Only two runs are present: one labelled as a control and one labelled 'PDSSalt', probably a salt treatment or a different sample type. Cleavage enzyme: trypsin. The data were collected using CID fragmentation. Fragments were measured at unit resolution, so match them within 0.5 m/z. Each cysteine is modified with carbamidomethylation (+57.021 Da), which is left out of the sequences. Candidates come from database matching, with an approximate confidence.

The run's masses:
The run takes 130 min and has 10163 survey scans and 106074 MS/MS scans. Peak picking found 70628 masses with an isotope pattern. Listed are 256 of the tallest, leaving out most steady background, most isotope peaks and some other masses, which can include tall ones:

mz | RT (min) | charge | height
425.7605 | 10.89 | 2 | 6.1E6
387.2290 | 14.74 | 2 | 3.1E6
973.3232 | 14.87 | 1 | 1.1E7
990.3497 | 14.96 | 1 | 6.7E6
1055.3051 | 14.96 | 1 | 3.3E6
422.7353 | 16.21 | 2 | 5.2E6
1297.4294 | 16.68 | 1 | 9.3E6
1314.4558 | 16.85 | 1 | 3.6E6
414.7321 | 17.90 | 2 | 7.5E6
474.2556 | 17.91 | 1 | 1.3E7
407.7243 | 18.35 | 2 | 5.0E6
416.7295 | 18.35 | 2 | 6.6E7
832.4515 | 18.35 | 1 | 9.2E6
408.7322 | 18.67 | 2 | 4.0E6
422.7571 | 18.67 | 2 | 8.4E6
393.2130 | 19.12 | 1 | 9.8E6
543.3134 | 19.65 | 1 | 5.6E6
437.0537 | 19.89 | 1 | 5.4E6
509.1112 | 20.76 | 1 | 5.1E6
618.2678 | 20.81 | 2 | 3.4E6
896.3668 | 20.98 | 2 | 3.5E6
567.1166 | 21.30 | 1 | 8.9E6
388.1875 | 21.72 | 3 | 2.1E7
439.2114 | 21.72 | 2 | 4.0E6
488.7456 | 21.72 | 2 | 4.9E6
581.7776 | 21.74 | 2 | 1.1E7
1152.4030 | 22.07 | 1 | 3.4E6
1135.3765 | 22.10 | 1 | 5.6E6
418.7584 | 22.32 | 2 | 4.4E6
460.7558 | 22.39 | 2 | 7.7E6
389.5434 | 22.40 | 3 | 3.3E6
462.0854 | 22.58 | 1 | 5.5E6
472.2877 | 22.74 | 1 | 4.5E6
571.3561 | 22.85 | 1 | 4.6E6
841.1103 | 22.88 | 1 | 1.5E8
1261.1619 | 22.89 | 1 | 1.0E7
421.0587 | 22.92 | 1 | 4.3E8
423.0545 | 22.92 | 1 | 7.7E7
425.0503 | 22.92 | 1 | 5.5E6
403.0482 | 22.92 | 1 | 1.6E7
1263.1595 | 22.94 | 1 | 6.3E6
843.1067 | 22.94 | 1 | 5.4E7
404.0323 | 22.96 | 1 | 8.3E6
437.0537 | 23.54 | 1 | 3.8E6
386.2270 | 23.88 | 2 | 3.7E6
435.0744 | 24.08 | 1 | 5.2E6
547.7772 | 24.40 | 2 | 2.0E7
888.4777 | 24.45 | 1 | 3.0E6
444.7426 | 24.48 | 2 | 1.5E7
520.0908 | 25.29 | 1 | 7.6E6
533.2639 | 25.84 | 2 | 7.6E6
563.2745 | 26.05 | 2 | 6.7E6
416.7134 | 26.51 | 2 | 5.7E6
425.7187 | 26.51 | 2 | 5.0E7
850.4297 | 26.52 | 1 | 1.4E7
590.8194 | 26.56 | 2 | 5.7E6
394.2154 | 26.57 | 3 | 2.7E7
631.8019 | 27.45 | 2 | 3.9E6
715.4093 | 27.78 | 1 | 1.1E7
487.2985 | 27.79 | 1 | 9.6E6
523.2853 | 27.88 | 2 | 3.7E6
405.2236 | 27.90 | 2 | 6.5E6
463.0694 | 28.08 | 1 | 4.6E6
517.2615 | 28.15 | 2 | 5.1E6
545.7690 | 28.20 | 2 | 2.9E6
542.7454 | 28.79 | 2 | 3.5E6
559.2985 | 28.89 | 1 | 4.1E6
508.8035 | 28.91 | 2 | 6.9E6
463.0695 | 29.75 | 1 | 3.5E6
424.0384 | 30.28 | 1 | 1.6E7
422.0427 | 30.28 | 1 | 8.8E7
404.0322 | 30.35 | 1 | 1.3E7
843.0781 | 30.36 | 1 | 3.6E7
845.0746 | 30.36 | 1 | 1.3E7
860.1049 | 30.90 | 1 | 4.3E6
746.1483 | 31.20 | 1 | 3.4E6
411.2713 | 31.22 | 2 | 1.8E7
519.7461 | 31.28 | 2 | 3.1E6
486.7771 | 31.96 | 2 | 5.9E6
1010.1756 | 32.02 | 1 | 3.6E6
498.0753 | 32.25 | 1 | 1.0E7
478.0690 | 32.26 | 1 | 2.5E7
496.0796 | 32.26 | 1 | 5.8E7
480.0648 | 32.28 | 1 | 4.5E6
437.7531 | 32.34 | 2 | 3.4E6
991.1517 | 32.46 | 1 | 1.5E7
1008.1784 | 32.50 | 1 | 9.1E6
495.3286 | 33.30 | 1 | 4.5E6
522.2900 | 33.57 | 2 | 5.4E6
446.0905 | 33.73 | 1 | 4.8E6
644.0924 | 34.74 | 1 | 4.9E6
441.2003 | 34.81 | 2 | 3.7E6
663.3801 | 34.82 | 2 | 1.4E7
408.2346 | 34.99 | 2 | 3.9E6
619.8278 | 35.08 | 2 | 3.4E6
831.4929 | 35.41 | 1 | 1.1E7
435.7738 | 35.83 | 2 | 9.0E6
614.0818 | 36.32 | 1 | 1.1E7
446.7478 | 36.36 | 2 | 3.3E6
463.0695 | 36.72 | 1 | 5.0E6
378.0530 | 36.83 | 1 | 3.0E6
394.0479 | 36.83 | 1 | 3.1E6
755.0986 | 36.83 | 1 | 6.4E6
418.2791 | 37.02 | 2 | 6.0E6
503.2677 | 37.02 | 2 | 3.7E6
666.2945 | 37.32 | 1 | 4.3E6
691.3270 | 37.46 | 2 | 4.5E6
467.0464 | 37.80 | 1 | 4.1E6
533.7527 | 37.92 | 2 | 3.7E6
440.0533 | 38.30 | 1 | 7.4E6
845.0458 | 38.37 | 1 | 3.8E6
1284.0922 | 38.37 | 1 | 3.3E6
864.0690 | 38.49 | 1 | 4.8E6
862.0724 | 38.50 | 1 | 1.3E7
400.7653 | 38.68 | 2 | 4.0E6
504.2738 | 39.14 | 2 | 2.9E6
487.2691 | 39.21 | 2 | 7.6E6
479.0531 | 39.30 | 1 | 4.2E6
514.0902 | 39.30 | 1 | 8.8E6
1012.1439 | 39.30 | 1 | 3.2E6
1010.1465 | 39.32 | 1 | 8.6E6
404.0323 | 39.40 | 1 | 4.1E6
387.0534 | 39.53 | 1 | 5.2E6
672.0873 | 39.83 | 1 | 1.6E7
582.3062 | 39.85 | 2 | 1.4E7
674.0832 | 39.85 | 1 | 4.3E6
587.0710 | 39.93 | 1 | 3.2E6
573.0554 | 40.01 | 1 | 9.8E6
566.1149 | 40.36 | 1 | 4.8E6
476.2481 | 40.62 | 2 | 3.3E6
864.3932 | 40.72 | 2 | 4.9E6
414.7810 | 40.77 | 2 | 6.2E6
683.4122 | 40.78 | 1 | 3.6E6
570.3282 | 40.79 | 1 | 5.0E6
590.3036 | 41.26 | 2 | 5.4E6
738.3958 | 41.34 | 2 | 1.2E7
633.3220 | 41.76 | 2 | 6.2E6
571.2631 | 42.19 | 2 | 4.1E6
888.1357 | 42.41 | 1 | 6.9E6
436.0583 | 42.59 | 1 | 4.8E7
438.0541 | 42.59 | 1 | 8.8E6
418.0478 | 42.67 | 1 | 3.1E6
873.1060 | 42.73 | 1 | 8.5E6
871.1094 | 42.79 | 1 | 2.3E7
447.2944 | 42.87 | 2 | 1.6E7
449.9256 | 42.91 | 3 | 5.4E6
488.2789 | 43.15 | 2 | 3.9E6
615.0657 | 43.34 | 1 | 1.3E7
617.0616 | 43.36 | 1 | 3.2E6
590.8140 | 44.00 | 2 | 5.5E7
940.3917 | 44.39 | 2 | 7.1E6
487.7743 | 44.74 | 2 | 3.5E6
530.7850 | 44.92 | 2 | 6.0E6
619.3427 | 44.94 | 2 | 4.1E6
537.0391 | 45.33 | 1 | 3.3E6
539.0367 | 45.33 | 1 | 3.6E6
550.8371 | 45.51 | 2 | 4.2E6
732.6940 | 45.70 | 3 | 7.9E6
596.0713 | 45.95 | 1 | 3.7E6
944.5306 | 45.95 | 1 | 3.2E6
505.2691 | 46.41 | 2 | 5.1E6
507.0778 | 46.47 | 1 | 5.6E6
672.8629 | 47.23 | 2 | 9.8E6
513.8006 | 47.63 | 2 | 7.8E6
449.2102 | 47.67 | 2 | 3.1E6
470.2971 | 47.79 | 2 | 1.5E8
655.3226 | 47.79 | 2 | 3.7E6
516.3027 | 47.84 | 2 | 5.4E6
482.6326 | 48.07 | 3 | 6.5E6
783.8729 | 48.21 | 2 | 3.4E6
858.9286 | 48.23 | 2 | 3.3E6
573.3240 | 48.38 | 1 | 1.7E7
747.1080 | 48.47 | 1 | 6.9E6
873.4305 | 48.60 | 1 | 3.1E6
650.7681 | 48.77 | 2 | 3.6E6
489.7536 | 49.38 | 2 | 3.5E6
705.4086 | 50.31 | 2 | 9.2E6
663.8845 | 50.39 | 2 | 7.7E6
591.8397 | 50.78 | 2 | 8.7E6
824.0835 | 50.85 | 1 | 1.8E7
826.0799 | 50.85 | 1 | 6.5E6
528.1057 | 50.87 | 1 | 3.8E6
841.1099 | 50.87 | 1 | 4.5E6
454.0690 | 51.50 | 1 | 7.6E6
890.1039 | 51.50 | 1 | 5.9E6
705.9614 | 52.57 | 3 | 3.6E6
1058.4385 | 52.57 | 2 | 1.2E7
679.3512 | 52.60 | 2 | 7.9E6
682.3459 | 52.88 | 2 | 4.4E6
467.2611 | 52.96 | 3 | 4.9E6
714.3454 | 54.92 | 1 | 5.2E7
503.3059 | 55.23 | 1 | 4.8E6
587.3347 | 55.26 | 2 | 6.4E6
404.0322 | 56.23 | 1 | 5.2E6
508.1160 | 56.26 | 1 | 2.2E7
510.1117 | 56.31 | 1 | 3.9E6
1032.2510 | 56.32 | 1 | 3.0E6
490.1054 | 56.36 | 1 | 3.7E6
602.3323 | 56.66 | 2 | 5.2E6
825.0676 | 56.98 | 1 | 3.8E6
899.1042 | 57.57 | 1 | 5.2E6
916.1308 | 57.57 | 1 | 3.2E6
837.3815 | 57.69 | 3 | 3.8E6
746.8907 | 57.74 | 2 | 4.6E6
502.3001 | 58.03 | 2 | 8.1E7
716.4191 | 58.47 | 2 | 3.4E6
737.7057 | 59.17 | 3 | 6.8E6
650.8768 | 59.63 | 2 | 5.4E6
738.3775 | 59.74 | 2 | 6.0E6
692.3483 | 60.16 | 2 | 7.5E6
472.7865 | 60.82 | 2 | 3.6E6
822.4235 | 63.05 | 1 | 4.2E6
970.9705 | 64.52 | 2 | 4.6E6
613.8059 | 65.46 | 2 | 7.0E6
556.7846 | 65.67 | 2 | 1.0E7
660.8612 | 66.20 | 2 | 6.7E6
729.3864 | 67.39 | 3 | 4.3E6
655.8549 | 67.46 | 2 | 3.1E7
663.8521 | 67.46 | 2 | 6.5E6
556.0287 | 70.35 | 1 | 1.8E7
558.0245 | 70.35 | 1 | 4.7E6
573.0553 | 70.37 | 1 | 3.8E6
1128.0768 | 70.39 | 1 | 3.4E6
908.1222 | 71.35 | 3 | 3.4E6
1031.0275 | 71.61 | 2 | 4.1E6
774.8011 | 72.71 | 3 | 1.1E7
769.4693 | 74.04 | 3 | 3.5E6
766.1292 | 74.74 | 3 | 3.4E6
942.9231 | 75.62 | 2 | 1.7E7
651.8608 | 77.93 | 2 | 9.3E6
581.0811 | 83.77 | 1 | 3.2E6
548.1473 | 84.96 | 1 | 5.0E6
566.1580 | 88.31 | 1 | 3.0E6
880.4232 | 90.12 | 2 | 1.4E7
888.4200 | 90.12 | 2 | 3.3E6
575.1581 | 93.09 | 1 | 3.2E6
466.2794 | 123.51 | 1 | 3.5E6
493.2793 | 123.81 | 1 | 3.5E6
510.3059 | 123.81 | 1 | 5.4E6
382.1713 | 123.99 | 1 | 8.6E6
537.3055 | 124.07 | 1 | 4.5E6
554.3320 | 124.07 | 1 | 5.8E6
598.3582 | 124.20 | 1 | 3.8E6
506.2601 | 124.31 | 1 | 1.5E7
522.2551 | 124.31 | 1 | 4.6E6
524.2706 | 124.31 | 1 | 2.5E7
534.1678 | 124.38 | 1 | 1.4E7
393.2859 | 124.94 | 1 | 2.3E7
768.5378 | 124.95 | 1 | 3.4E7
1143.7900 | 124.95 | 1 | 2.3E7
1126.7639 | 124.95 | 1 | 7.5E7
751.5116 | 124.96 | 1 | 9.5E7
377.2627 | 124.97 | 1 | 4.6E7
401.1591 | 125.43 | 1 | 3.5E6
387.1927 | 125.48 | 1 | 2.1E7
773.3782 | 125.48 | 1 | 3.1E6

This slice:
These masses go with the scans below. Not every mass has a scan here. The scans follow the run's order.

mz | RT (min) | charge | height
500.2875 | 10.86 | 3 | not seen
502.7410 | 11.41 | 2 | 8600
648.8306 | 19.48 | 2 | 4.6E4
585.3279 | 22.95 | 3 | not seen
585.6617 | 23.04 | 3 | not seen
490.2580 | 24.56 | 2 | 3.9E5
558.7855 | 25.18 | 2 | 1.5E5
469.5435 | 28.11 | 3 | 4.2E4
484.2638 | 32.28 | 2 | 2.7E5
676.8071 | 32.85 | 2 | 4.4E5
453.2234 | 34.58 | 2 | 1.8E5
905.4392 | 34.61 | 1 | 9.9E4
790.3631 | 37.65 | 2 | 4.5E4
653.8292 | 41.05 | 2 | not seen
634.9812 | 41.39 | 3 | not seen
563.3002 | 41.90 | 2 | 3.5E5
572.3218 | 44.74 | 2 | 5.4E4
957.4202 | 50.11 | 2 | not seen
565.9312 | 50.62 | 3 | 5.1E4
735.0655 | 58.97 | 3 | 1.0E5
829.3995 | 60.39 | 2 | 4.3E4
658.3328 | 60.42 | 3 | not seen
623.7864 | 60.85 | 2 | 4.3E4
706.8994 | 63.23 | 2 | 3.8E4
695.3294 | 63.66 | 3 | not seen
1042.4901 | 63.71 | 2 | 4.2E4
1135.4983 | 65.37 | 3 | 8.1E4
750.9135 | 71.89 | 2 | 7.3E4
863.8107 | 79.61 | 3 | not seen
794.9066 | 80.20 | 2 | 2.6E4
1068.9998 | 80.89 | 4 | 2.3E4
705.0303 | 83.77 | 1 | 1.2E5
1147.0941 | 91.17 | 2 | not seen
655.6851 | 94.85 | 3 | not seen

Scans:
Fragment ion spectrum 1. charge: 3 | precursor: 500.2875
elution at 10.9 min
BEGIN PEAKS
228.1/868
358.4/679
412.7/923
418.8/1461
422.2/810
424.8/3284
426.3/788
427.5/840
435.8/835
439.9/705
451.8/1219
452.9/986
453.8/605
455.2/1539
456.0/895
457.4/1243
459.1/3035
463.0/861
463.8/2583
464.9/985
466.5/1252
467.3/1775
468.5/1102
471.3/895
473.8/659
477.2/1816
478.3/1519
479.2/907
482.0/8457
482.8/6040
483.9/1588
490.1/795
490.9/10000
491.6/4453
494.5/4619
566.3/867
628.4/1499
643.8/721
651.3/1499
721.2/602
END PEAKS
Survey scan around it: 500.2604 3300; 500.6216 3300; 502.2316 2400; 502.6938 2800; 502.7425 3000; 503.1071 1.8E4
Assignment: GRPPKDPNAPPKPK [good]
Labelled peaks: y8++ 424.8, b13+++ 451.8, b9++ 467.3, y9++ 482.0, precursor-H2O+++ 494.5, y5 566.3, b12++ 628.4, y12++ 643.8, b6 651.3, y13++ 721.2

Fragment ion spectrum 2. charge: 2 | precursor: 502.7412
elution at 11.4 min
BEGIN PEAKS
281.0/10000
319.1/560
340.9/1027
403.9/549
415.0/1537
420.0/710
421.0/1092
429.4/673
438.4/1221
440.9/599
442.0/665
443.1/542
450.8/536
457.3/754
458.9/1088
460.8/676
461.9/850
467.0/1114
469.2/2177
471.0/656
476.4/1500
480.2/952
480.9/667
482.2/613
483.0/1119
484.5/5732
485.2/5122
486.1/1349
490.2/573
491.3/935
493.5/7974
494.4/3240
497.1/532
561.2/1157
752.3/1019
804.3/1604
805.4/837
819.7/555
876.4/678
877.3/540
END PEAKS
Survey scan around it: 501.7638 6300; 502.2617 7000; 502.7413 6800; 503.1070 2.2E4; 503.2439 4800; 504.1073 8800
Assignment: LSDGAGGQGSR [good]
Labelled peaks: y6++ 281.0, y3 319.1, precursor-H2O++ 493.5, y6 561.2, y9 804.3, y9 iso1 805.4

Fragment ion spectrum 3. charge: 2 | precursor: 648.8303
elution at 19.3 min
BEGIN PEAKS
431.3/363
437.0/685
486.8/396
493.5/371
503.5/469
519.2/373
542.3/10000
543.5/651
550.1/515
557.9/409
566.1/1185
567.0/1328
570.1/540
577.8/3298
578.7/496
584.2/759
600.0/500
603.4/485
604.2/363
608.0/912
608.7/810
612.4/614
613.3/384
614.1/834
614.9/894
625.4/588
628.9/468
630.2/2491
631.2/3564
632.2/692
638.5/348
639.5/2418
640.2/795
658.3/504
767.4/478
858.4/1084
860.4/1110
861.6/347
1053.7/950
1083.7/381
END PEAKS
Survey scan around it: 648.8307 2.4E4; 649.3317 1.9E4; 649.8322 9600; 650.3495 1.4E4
Assignment: AAAPGAAEGATGQPK [firm]
Labelled peaks: y12++ 542.3, y13++ 577.8, b8 639.5, y7 658.3, b10 767.4, y9 858.4, b13 1053.7, y12 1083.7

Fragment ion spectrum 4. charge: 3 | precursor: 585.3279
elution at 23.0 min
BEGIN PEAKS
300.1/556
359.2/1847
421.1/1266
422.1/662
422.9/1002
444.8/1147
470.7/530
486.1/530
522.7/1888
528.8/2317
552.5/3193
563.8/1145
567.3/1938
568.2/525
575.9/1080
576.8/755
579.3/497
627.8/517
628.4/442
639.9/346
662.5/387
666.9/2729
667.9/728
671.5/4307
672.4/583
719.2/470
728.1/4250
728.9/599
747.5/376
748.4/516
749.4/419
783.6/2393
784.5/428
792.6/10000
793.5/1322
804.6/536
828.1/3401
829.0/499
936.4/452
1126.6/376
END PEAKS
Assignment: VAEISKPGETQKPLEK [firm]
Labelled peaks: b3 300.1, y14-H2O+++ 522.7, y14+++ 528.8, y15+++ 552.5, y10++ 563.8, y11++ 627.8, b6 628.4, y12-H2O++ 662.5, y12++ 671.5, y13++ 728.1, y14-H2O++ 783.6, y14++ 792.6, b15++ 804.6, y15++ 828.1, y10 1126.6

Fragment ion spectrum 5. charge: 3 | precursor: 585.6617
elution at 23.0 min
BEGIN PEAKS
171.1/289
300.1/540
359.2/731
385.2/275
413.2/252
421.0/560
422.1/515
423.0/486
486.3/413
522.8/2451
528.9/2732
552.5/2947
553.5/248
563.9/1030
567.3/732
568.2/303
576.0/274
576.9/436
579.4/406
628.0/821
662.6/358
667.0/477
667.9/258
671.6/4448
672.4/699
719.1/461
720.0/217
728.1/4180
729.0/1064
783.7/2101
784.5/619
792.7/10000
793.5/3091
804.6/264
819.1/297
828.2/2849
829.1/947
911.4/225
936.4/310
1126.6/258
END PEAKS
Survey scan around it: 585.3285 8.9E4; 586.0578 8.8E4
Assignment: VAEISKPGETQKPLEK as its M+1 isotope [firm]
Labelled peaks: b2 171.1, b3 300.1, a4 385.2, b4 413.2, y4 486.3, y14-H2O+++ 522.8, y14+++ 528.9, y15+++ 552.5, y10++ 563.9, precursor-H2O+++ 579.4, y11++ 628.0, y12++ 671.6, y13++ 728.1, y14-H2O++ 783.7, y14++ 792.7, b15++ 804.6, y15-H2O++ 819.1, y15++ 828.2, b9 911.4, y10 1126.6

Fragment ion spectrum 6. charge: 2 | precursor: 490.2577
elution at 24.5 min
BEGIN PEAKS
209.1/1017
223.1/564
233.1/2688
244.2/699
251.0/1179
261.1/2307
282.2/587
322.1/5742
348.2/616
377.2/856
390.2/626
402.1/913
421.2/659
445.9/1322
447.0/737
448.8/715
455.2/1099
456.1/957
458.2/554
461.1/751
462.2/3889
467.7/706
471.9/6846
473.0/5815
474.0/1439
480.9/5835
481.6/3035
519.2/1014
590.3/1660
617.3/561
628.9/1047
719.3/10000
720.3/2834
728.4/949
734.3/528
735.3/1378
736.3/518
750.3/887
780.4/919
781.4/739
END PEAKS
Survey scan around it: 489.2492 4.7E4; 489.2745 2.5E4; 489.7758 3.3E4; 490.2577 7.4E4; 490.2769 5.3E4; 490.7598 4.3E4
Assignment: FIEASSTPK [firm]
Labelled peaks: a2 233.1, y2 244.2, b2 261.1, b3 390.2, b4 461.1, precursor-H2O++ 480.9, y5 519.2, y6 590.3, b6-H2O 617.3, y7 719.3, y7 iso1 720.3

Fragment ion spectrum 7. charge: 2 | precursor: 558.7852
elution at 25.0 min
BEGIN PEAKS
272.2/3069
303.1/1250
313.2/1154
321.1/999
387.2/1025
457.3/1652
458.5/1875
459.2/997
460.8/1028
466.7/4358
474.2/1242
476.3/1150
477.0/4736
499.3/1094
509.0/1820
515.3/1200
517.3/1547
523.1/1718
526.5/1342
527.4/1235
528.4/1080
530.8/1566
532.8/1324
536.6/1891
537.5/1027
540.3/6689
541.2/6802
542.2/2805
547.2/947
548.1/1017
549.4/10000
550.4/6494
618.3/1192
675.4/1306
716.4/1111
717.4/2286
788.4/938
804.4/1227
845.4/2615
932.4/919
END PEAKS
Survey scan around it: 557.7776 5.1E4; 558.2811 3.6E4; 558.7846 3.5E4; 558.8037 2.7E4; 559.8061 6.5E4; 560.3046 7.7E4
Assignment: SGVAAAVSSDPR [good]
Labelled peaks: y2 272.2, y3 387.2, b6 457.3, y4 474.2, y11++ 515.3, precursor-H2O++ 549.4, b10 845.4

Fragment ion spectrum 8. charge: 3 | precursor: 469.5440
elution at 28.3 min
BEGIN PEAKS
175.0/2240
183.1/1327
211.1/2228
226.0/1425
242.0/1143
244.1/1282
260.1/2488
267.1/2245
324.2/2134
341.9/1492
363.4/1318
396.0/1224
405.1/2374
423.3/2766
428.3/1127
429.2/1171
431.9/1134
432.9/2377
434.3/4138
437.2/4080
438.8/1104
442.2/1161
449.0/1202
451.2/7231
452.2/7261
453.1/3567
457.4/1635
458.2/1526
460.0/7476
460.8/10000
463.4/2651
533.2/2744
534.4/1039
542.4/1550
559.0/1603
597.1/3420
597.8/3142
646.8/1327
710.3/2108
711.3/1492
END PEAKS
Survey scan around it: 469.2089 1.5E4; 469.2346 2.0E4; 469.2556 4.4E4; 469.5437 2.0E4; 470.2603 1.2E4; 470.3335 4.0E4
Assignment: AGFHEPAYQDDR as its M+1 isotope [firm]
Labelled peaks: y1 175.0, y4++ 267.1, y3 405.1, b8-H2O++ 428.3, y7++ 432.9, b8++ 437.2, precursor-H2O+++ 463.4, y4 533.2, b10++ 559.0, b7 710.3

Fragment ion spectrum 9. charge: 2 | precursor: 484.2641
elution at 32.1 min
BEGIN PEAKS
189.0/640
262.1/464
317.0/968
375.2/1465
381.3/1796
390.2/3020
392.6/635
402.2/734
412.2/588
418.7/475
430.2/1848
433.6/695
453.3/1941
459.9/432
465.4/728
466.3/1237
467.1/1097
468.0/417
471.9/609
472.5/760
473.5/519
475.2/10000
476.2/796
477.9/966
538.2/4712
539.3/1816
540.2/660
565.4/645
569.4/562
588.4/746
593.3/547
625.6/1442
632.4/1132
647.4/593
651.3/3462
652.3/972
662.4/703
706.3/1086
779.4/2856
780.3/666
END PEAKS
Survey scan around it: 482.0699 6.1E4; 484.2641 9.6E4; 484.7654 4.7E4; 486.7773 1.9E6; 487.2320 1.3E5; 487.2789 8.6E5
Assignment: TSQIYSIR [firm]
Labelled peaks: b2 189.0, b3 317.0, y3 375.2, y6-H2O++ 381.3, y6++ 390.2, a4 402.2, b4-H2O 412.2, b4 430.2, precursor-H2O++ 475.2, y4 538.2, y4 iso1 539.3, b5 593.3, y5 651.3, y5 iso1 652.3, b6-H2O 662.4, y6 779.4, y6 iso1 780.3

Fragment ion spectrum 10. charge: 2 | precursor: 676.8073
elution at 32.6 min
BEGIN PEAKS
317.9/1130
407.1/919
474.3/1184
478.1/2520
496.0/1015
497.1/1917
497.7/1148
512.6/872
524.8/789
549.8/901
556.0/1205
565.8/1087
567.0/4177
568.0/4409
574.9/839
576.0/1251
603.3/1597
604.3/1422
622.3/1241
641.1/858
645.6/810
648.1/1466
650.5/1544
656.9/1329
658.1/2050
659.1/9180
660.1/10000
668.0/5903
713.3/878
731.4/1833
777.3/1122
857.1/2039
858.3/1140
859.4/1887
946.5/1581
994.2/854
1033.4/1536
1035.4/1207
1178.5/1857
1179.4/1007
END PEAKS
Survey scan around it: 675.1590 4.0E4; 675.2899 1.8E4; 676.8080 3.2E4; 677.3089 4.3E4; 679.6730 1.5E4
Assignment: GFDSSQQEDAIR [firm]
Labelled peaks: b4 407.1, y4 474.3, y10++ 574.9, y5 603.3, b6 622.3, precursor-H2O++ 668.0, y6-H2O 713.3, y6 731.4, y7 859.4, y8 946.5, y9 1033.4, b11 1178.5, b11 iso1 1179.4

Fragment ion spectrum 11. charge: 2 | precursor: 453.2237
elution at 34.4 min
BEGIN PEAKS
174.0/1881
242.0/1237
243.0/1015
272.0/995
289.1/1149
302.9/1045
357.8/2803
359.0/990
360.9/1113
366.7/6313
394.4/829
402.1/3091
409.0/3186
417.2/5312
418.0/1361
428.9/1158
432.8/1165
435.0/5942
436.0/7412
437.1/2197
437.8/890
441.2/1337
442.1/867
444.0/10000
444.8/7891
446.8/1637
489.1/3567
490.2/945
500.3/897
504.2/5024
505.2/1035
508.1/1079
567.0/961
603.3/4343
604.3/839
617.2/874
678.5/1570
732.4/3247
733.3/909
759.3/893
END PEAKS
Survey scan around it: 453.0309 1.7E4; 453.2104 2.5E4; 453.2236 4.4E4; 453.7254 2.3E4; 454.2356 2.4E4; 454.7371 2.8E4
Assignment: [Acetyl]-MEVSGAAAK [firm]
Labelled peaks: b1 174.0, y3 289.1, b2 302.9, y8++ 366.7, b3 402.1, y5 417.2, y5 iso1 418.0, precursor-H2O++ 444.0, b4 489.1, b4 iso1 490.2, y6 504.2, y6 iso1 505.2, y7 603.3, y7 iso1 604.3, b6 617.2, y8 732.4, y8 iso1 733.3, b8 759.3

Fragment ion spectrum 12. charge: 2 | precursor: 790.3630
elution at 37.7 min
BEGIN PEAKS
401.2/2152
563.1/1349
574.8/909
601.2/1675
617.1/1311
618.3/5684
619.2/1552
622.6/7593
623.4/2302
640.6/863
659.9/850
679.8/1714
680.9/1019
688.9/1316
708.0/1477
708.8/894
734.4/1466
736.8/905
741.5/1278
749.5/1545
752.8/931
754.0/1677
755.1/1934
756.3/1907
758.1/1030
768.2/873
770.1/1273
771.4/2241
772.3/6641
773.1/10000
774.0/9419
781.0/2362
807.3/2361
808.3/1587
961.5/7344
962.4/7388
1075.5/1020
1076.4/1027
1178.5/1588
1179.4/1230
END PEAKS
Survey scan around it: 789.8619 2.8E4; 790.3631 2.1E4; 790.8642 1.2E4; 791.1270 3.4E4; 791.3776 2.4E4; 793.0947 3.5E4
Assignment: GYDPANPGPPPDPER as its M+1 isotope [good]
Labelled peaks: y3 401.2, b6-NH3 601.2, b6 618.3, b6 iso1 619.2, y12++ 622.6, y13++ 679.8, b8 772.3, precursor-H2O++ 781.0, y7 807.3, y7 iso1 808.3, y9 961.5, y10 1075.5, b12 1178.5, b12 iso1 1179.4

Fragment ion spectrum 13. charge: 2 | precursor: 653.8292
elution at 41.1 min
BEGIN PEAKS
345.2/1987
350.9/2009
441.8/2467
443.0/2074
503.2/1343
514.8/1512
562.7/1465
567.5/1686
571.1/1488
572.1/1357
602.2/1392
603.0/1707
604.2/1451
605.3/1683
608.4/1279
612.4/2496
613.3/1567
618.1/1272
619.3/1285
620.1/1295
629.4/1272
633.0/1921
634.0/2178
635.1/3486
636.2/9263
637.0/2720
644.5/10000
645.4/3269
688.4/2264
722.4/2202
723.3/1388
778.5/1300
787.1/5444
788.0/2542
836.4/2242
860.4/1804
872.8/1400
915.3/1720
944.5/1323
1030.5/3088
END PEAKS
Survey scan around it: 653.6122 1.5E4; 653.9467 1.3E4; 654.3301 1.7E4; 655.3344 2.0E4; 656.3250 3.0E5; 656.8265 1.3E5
Assignment: FEDQVETLPTK [firm]
Labelled peaks: y3 345.2, b4-NH3 503.2, b5 619.3, precursor-H2O++ 644.5, y6 688.4, y7 787.1, y7 iso1 788.0, b8-H2O 944.5, y9 1030.5

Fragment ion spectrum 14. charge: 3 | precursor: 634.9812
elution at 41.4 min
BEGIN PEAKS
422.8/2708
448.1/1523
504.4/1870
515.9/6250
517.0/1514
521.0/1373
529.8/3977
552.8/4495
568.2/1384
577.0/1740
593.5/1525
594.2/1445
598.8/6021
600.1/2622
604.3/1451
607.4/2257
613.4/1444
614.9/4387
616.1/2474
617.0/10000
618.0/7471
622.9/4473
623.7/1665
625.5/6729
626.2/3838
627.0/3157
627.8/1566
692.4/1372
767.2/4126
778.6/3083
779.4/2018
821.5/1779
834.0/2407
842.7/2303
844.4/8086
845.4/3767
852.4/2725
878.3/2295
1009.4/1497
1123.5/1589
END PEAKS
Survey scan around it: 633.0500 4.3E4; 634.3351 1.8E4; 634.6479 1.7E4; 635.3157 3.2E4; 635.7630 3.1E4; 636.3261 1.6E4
Assignment: FAQYEQKYPEDAATLK as its M+1 isotope [firm]
Labelled peaks: y8++ 422.8, b7++ 448.1, y9++ 504.4, b8++ 529.8, y10++ 568.2, b6 767.2, y13++ 778.6, y14++ 842.7, y8 844.4, y8 iso1 845.4

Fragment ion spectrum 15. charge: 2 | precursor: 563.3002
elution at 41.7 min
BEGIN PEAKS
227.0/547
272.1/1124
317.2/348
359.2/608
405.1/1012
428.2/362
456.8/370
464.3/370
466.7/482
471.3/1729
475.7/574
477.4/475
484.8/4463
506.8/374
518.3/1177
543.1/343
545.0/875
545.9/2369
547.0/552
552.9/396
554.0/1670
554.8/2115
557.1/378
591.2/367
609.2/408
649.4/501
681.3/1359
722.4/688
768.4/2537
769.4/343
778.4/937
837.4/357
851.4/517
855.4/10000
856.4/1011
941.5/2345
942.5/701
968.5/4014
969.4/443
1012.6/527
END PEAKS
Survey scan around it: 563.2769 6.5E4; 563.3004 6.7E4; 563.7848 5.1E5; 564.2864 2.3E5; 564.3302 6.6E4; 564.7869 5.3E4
Assignment: IAYENAAFVK [firm]
Labelled peaks: y4 464.3, y8++ 471.3, b4 477.4, y9++ 506.8, y5-NH3 518.3, b5 591.2, y6 649.4, y7 778.4, y8 941.5, y8 iso1 942.5, y9 1012.6

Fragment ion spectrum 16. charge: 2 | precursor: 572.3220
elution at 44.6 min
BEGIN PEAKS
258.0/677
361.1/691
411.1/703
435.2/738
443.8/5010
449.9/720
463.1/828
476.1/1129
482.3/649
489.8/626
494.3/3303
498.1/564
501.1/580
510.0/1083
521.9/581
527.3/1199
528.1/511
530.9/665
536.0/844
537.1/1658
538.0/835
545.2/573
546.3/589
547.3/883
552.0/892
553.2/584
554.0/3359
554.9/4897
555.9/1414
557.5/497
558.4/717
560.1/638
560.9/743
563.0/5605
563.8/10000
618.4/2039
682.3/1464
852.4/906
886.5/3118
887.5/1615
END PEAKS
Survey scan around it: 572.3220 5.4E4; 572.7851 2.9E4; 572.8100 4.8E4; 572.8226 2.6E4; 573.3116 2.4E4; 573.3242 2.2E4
Assignment: GVTPELATSLR [good]
Labelled peaks: b3 258.0, y8++ 443.8, y4 476.1, y9++ 494.3, y5 547.3, precursor-H2O++ 563.8, y8 886.5, y8 iso1 887.5

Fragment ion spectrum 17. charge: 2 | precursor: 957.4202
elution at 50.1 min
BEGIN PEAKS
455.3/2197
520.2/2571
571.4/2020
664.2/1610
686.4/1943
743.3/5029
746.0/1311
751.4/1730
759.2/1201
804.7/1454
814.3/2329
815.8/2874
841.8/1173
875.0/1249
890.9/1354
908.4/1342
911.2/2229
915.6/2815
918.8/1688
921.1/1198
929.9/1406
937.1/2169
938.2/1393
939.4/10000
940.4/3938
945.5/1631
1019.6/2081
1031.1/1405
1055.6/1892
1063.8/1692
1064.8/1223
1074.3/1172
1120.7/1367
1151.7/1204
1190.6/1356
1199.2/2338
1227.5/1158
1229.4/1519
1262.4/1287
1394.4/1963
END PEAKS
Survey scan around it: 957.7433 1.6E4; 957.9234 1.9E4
Assignment: SSLYSNSTYCSGSPFTR [good]
Labelled peaks: y4 or b5-H2O 520.2, y6 664.2, y8 911.2, y9 1074.3, y11 1262.4, b13 1394.4

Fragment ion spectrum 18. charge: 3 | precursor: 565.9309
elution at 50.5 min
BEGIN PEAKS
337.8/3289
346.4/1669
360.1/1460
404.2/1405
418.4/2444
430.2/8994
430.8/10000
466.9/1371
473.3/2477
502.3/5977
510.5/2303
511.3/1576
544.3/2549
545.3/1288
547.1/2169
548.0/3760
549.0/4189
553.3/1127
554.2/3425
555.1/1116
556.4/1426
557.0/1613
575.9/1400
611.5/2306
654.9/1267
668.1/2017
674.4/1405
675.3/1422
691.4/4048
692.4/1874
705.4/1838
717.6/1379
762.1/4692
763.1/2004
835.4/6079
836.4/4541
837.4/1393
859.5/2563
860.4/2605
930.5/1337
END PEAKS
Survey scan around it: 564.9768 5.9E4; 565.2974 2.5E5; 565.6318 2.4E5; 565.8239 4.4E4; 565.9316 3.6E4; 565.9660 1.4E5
Assignment: not identified

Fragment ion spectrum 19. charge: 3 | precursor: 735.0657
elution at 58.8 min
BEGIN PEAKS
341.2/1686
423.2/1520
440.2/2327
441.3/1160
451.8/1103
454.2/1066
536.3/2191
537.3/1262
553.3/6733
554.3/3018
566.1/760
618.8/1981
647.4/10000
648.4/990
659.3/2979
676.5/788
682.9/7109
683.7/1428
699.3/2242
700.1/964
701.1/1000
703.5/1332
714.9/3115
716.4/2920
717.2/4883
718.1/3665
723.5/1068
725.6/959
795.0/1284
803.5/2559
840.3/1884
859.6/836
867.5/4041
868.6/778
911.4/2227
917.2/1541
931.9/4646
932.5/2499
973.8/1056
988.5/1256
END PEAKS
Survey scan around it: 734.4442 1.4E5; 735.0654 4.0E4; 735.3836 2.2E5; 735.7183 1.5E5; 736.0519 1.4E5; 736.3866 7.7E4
Assignment: SAVLNSLIGHPVLPTGENGATR [tentative]
Labelled peaks: y9++ 451.8, y6 647.4, y6 iso1 648.4, y20-H2O+++ 676.5, y20+++ 682.9, y14++ 703.5, y18++ 917.2, y19++ 973.8

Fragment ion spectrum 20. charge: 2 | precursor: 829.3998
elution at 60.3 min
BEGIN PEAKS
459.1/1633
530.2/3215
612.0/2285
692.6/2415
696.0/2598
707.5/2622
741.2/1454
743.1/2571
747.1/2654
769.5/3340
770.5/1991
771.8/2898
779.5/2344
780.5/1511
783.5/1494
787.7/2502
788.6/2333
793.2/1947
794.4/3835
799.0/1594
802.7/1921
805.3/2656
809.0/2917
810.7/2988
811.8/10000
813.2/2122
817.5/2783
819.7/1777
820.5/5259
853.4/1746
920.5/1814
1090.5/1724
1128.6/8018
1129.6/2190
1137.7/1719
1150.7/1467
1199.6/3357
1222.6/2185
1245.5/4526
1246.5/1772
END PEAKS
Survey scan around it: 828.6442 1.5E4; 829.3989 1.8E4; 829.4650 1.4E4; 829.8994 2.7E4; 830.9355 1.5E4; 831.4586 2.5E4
Assignment: [Acetyl]-SEAEAPLITEEAAER [tentative]
Labelled peaks: b4 459.1, b5 530.2, y7 805.3, precursor-H2O++ 820.5, b8 853.4, y10 1128.6, y10 iso1 1129.6, y11 1199.6

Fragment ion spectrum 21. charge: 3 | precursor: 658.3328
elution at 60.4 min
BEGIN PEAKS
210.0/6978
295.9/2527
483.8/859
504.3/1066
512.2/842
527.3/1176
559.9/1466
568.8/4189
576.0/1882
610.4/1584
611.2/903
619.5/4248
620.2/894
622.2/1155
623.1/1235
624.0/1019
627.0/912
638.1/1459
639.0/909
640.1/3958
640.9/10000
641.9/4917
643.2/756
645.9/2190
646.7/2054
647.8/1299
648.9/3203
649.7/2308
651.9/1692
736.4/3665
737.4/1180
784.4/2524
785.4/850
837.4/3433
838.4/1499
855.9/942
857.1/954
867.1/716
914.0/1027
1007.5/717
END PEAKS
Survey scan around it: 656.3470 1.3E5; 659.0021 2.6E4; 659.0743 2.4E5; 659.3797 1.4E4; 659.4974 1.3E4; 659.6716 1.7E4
Assignment: VHADDLSVEGITPSEYLK [good]
Labelled peaks: b9++ 483.8, y9++ 504.3, b10++ 512.2, b11-H2O++ or y10-H2O++ 559.9, y10++ or b11++ 568.8, b12++ 619.5, y6 736.4, y6 iso1 737.4, y7 or b8 837.4, b17++ 914.0, y9 1007.5

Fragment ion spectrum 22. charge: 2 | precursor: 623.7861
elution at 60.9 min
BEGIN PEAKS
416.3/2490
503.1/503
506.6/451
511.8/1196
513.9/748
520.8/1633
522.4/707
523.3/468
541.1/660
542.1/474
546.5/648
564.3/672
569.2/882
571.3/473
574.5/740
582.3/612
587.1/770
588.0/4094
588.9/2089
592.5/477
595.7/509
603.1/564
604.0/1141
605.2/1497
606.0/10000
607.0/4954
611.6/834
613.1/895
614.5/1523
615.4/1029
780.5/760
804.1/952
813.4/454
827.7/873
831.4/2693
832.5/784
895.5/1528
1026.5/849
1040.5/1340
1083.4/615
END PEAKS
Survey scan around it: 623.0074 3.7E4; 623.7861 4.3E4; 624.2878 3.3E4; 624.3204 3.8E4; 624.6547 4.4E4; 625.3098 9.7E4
Assignment: YGMDDYLEIK [good]
Labelled peaks: y8++ 513.9, b5-H2O 564.3, b5 582.3, y6 780.5, y7 895.5, y8 1026.5

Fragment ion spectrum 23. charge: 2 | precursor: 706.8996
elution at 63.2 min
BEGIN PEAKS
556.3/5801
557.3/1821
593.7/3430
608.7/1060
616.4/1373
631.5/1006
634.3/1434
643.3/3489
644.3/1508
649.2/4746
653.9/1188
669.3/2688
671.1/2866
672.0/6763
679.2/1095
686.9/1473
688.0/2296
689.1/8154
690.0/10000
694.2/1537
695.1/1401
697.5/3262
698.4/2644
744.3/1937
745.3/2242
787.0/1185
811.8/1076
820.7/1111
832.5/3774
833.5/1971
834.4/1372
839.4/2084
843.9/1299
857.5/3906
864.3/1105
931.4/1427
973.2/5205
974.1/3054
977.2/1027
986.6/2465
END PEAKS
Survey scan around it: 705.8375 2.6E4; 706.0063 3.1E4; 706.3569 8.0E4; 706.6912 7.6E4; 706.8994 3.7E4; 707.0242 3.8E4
Assignment: no peptide assigned

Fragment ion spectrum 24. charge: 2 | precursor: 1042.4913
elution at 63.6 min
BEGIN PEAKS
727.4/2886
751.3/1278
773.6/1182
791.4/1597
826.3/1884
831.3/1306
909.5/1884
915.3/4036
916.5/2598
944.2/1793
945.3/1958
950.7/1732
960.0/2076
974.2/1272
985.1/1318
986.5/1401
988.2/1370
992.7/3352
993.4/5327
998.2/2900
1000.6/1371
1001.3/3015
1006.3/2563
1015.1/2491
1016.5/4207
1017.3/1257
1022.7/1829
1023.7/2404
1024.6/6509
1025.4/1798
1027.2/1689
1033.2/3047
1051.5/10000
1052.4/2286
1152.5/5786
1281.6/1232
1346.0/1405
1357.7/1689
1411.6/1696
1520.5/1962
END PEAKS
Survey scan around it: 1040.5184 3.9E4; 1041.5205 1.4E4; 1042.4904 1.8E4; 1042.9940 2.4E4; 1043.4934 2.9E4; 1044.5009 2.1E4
Assignment: IANLFDEETPQVYTACGR [good]
Labelled peaks: y6 727.4, y7 826.3, b8-NH3 915.3, b8-NH3 iso1 916.5, b9-NH3 1016.5, b9-NH3 iso1 1017.3, y9 1051.5, y9 iso1 1052.4, y10 1152.5, y11 1281.6, b12 1357.7, b13 1520.5

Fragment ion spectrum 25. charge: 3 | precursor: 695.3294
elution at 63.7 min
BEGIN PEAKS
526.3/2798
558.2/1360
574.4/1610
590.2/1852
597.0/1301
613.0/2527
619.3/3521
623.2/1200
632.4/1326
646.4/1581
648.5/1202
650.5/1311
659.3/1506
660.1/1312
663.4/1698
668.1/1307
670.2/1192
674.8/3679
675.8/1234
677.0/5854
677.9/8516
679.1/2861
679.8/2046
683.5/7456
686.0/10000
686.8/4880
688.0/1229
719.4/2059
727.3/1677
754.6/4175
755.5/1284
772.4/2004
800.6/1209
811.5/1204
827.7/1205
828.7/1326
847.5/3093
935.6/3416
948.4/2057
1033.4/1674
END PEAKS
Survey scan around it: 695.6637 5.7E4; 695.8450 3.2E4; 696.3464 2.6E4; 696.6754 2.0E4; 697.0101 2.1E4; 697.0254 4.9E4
Assignment: IANLFDEETPQVYTACGR [tentative]
Labelled peaks: y9++ 526.3, y6 727.3, b14++ 811.5, b9 1033.4

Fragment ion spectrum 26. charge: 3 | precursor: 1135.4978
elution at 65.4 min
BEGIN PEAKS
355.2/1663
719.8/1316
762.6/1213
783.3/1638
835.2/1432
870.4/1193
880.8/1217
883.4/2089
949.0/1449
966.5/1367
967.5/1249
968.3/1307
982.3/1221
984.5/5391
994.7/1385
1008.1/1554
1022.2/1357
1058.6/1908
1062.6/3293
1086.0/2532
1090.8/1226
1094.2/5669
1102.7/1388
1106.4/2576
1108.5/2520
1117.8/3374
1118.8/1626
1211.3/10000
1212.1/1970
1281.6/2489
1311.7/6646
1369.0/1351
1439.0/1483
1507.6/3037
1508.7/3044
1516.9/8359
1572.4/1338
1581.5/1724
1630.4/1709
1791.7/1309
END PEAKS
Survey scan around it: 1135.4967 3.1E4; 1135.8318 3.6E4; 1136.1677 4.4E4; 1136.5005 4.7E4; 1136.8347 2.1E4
Assignment: APDLSSVISNPEASTAVQEDDEDCDETGVEPK [good]
Labelled peaks: y3-H2O 355.2, b8 783.3, b9 870.4, y15++ 883.4, b19++ 949.0, b10-H2O 966.5, y17++ 968.3, b10 984.5, y19++ 1062.6, y22++ 1211.3, b13 1281.6, y24++ 1311.7, b27++ 1439.0, b29-H2O++ 1507.6, b29++ 1516.9, b30-H2O++ 1572.4, b30++ 1581.5

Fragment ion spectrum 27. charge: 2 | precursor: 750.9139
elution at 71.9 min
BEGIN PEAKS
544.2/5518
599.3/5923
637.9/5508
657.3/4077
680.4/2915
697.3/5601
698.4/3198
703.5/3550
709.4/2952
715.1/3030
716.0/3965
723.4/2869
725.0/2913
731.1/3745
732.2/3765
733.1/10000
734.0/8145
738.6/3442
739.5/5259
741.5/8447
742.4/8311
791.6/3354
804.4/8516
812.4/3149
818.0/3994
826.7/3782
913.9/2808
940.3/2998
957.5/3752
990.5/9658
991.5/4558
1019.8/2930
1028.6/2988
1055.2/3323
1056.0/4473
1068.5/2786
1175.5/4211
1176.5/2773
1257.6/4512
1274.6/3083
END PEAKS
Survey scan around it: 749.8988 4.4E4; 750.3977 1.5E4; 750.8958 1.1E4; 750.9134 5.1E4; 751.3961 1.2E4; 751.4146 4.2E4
Assignment: ILVNAWFLANDPK [firm]
Labelled peaks: y5 544.2, y11++ 637.9, y6 657.3, b6-NH3 680.4, b6 697.3, b6 iso1 698.4, y7 804.4, b8 957.5, y8 990.5, y8 iso1 991.5, b9 1028.6, y10 1175.5, y10 iso1 1176.5, b11 1257.6, y11 1274.6

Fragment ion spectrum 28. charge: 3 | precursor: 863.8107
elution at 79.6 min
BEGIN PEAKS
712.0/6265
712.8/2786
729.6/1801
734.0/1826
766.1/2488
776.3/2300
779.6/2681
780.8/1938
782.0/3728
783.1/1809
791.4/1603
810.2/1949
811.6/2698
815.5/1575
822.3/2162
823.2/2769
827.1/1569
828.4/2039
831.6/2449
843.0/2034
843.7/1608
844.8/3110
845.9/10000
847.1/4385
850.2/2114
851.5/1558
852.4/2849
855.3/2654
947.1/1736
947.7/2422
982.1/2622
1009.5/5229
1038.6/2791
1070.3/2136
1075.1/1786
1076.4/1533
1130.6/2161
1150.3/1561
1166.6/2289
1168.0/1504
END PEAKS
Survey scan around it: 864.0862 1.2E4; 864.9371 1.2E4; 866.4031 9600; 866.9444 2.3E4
Assignment: unknown

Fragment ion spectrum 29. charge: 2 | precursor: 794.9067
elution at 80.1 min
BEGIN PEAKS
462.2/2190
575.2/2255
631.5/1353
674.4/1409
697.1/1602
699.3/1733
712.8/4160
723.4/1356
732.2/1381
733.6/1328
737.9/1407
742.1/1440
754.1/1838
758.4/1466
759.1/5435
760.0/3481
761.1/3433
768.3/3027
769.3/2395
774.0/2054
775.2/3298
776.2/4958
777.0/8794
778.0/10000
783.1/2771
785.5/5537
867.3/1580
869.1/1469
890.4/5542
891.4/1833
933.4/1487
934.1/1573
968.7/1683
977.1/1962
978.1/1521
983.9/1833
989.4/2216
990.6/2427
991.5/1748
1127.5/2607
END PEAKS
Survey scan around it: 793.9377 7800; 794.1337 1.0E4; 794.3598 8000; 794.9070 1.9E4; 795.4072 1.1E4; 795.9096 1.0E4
Assignment: EDLELVESVLESAR [good]
Labelled peaks: y4 462.2, y5 575.2, y6 674.4, b6 699.3, precursor-H2O++ 785.5, y8 890.4, y8 iso1 891.4, y9 989.4, b10 1127.5

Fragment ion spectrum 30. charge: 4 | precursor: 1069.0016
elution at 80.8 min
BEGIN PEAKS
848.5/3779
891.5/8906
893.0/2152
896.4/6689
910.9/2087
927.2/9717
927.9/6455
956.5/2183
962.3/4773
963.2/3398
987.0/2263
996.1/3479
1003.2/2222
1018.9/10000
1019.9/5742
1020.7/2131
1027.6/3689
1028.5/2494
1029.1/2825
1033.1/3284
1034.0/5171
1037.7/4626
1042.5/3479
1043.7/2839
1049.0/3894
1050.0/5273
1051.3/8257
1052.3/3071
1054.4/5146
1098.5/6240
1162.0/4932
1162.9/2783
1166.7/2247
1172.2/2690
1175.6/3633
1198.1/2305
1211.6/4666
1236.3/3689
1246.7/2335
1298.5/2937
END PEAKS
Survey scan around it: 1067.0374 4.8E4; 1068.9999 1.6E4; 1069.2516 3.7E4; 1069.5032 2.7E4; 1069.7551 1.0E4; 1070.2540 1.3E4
Assignment: IQGFCYGFIEFEDASSVQSALAASPVTIDDRPCHVEEK [good]
Labelled peaks: b8-NH3 956.5, y8 1054.4, y20++ 1098.5, y21++ 1162.0, b21-H2O++ 1166.7, b21++ 1175.6, y22++ or b22++ 1211.6, y24++ 1298.5

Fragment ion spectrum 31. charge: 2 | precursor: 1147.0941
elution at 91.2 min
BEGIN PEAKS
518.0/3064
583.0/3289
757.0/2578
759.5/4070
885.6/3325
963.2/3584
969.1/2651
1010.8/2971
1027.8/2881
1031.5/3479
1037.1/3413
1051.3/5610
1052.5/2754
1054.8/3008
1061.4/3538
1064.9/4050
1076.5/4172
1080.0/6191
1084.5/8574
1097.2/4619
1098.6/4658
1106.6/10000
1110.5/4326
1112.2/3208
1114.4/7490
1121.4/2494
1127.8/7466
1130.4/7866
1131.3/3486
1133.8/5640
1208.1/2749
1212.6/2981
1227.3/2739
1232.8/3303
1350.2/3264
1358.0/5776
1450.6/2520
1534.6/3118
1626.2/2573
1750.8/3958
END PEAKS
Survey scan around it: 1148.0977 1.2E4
Assignment: LVDTNGAGDAFVGGFLSQLVQGK [good]
Labelled peaks: y7 759.5, b11 1061.4, y10 1076.5, y11 1133.8, y12 1232.8, y14 1450.6, b16 1534.6, y18 1750.8

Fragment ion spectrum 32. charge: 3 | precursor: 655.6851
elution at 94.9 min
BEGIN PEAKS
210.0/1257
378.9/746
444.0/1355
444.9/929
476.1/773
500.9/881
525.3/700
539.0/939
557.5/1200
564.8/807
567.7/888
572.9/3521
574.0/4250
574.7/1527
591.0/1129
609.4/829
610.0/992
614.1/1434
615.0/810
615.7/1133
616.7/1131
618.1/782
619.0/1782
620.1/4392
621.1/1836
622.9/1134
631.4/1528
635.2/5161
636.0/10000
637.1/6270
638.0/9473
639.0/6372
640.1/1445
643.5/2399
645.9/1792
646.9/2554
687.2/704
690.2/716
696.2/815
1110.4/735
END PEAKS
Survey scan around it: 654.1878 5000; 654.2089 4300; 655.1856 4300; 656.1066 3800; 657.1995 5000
Assignment: VDNM[Oxidation]VIQAIFLLDTLDK as its M+1 isotope [tentative]
Labelled peaks: b9++ 500.9, b10++ 574.0

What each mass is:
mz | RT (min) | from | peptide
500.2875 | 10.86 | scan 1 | GRPPKDPNAPPKPK
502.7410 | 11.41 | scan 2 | LSDGAGGQGSR
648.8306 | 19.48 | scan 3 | AAAPGAAEGATGQPK
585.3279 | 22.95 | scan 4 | VAEISKPGETQKPLEK
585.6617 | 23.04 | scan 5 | VAEISKPGETQKPLEK as its M+1 isotope
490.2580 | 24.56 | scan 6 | FIEASSTPK
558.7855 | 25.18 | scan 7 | SGVAAAVSSDPR
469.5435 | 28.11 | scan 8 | AGFHEPAYQDDR as its M+1 isotope
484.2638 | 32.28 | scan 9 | TSQIYSIR
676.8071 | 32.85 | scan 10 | GFDSSQQEDAIR
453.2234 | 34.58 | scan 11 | [Acetyl]-MEVSGAAAK
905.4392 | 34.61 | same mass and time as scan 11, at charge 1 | [Acetyl]-MEVSGAAAK
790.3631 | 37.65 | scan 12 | GYDPANPGPPPDPER as its M+1 isotope
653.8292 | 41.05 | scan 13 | FEDQVETLPTK
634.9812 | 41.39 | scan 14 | FAQYEQKYPEDAATLK as its M+1 isotope
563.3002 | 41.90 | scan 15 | IAYENAAFVK
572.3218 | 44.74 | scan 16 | GVTPELATSLR
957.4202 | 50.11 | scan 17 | SSLYSNSTYCSGSPFTR
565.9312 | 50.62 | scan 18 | unknown
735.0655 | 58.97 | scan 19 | SAVLNSLIGHPVLPTGENGATR (only a guess)
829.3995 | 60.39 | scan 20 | [Acetyl]-SEAEAPLITEEAAER (uncertain)
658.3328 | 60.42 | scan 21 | VHADDLSVEGITPSEYLK
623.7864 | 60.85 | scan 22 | YGMDDYLEIK
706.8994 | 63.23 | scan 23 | unknown
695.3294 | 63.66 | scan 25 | IANLFDEETPQVYTACGR (uncertain)
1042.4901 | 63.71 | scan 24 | IANLFDEETPQVYTACGR
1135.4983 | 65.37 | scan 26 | APDLSSVISNPEASTAVQEDDEDCDETGVEPK
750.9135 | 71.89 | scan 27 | ILVNAWFLANDPK
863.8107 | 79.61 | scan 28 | unknown
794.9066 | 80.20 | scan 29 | EDLELVESVLESAR
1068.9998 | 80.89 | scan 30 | IQGFCYGFIEFEDASSVQSALAASPVTIDDRPCHVEEK
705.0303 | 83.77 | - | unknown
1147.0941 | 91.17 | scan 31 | LVDTNGAGDAFVGGFLSQLVQGK
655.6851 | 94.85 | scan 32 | VDNM[Oxidation]VIQAIFLLDTLDK as its M+1 isotope (only a guess)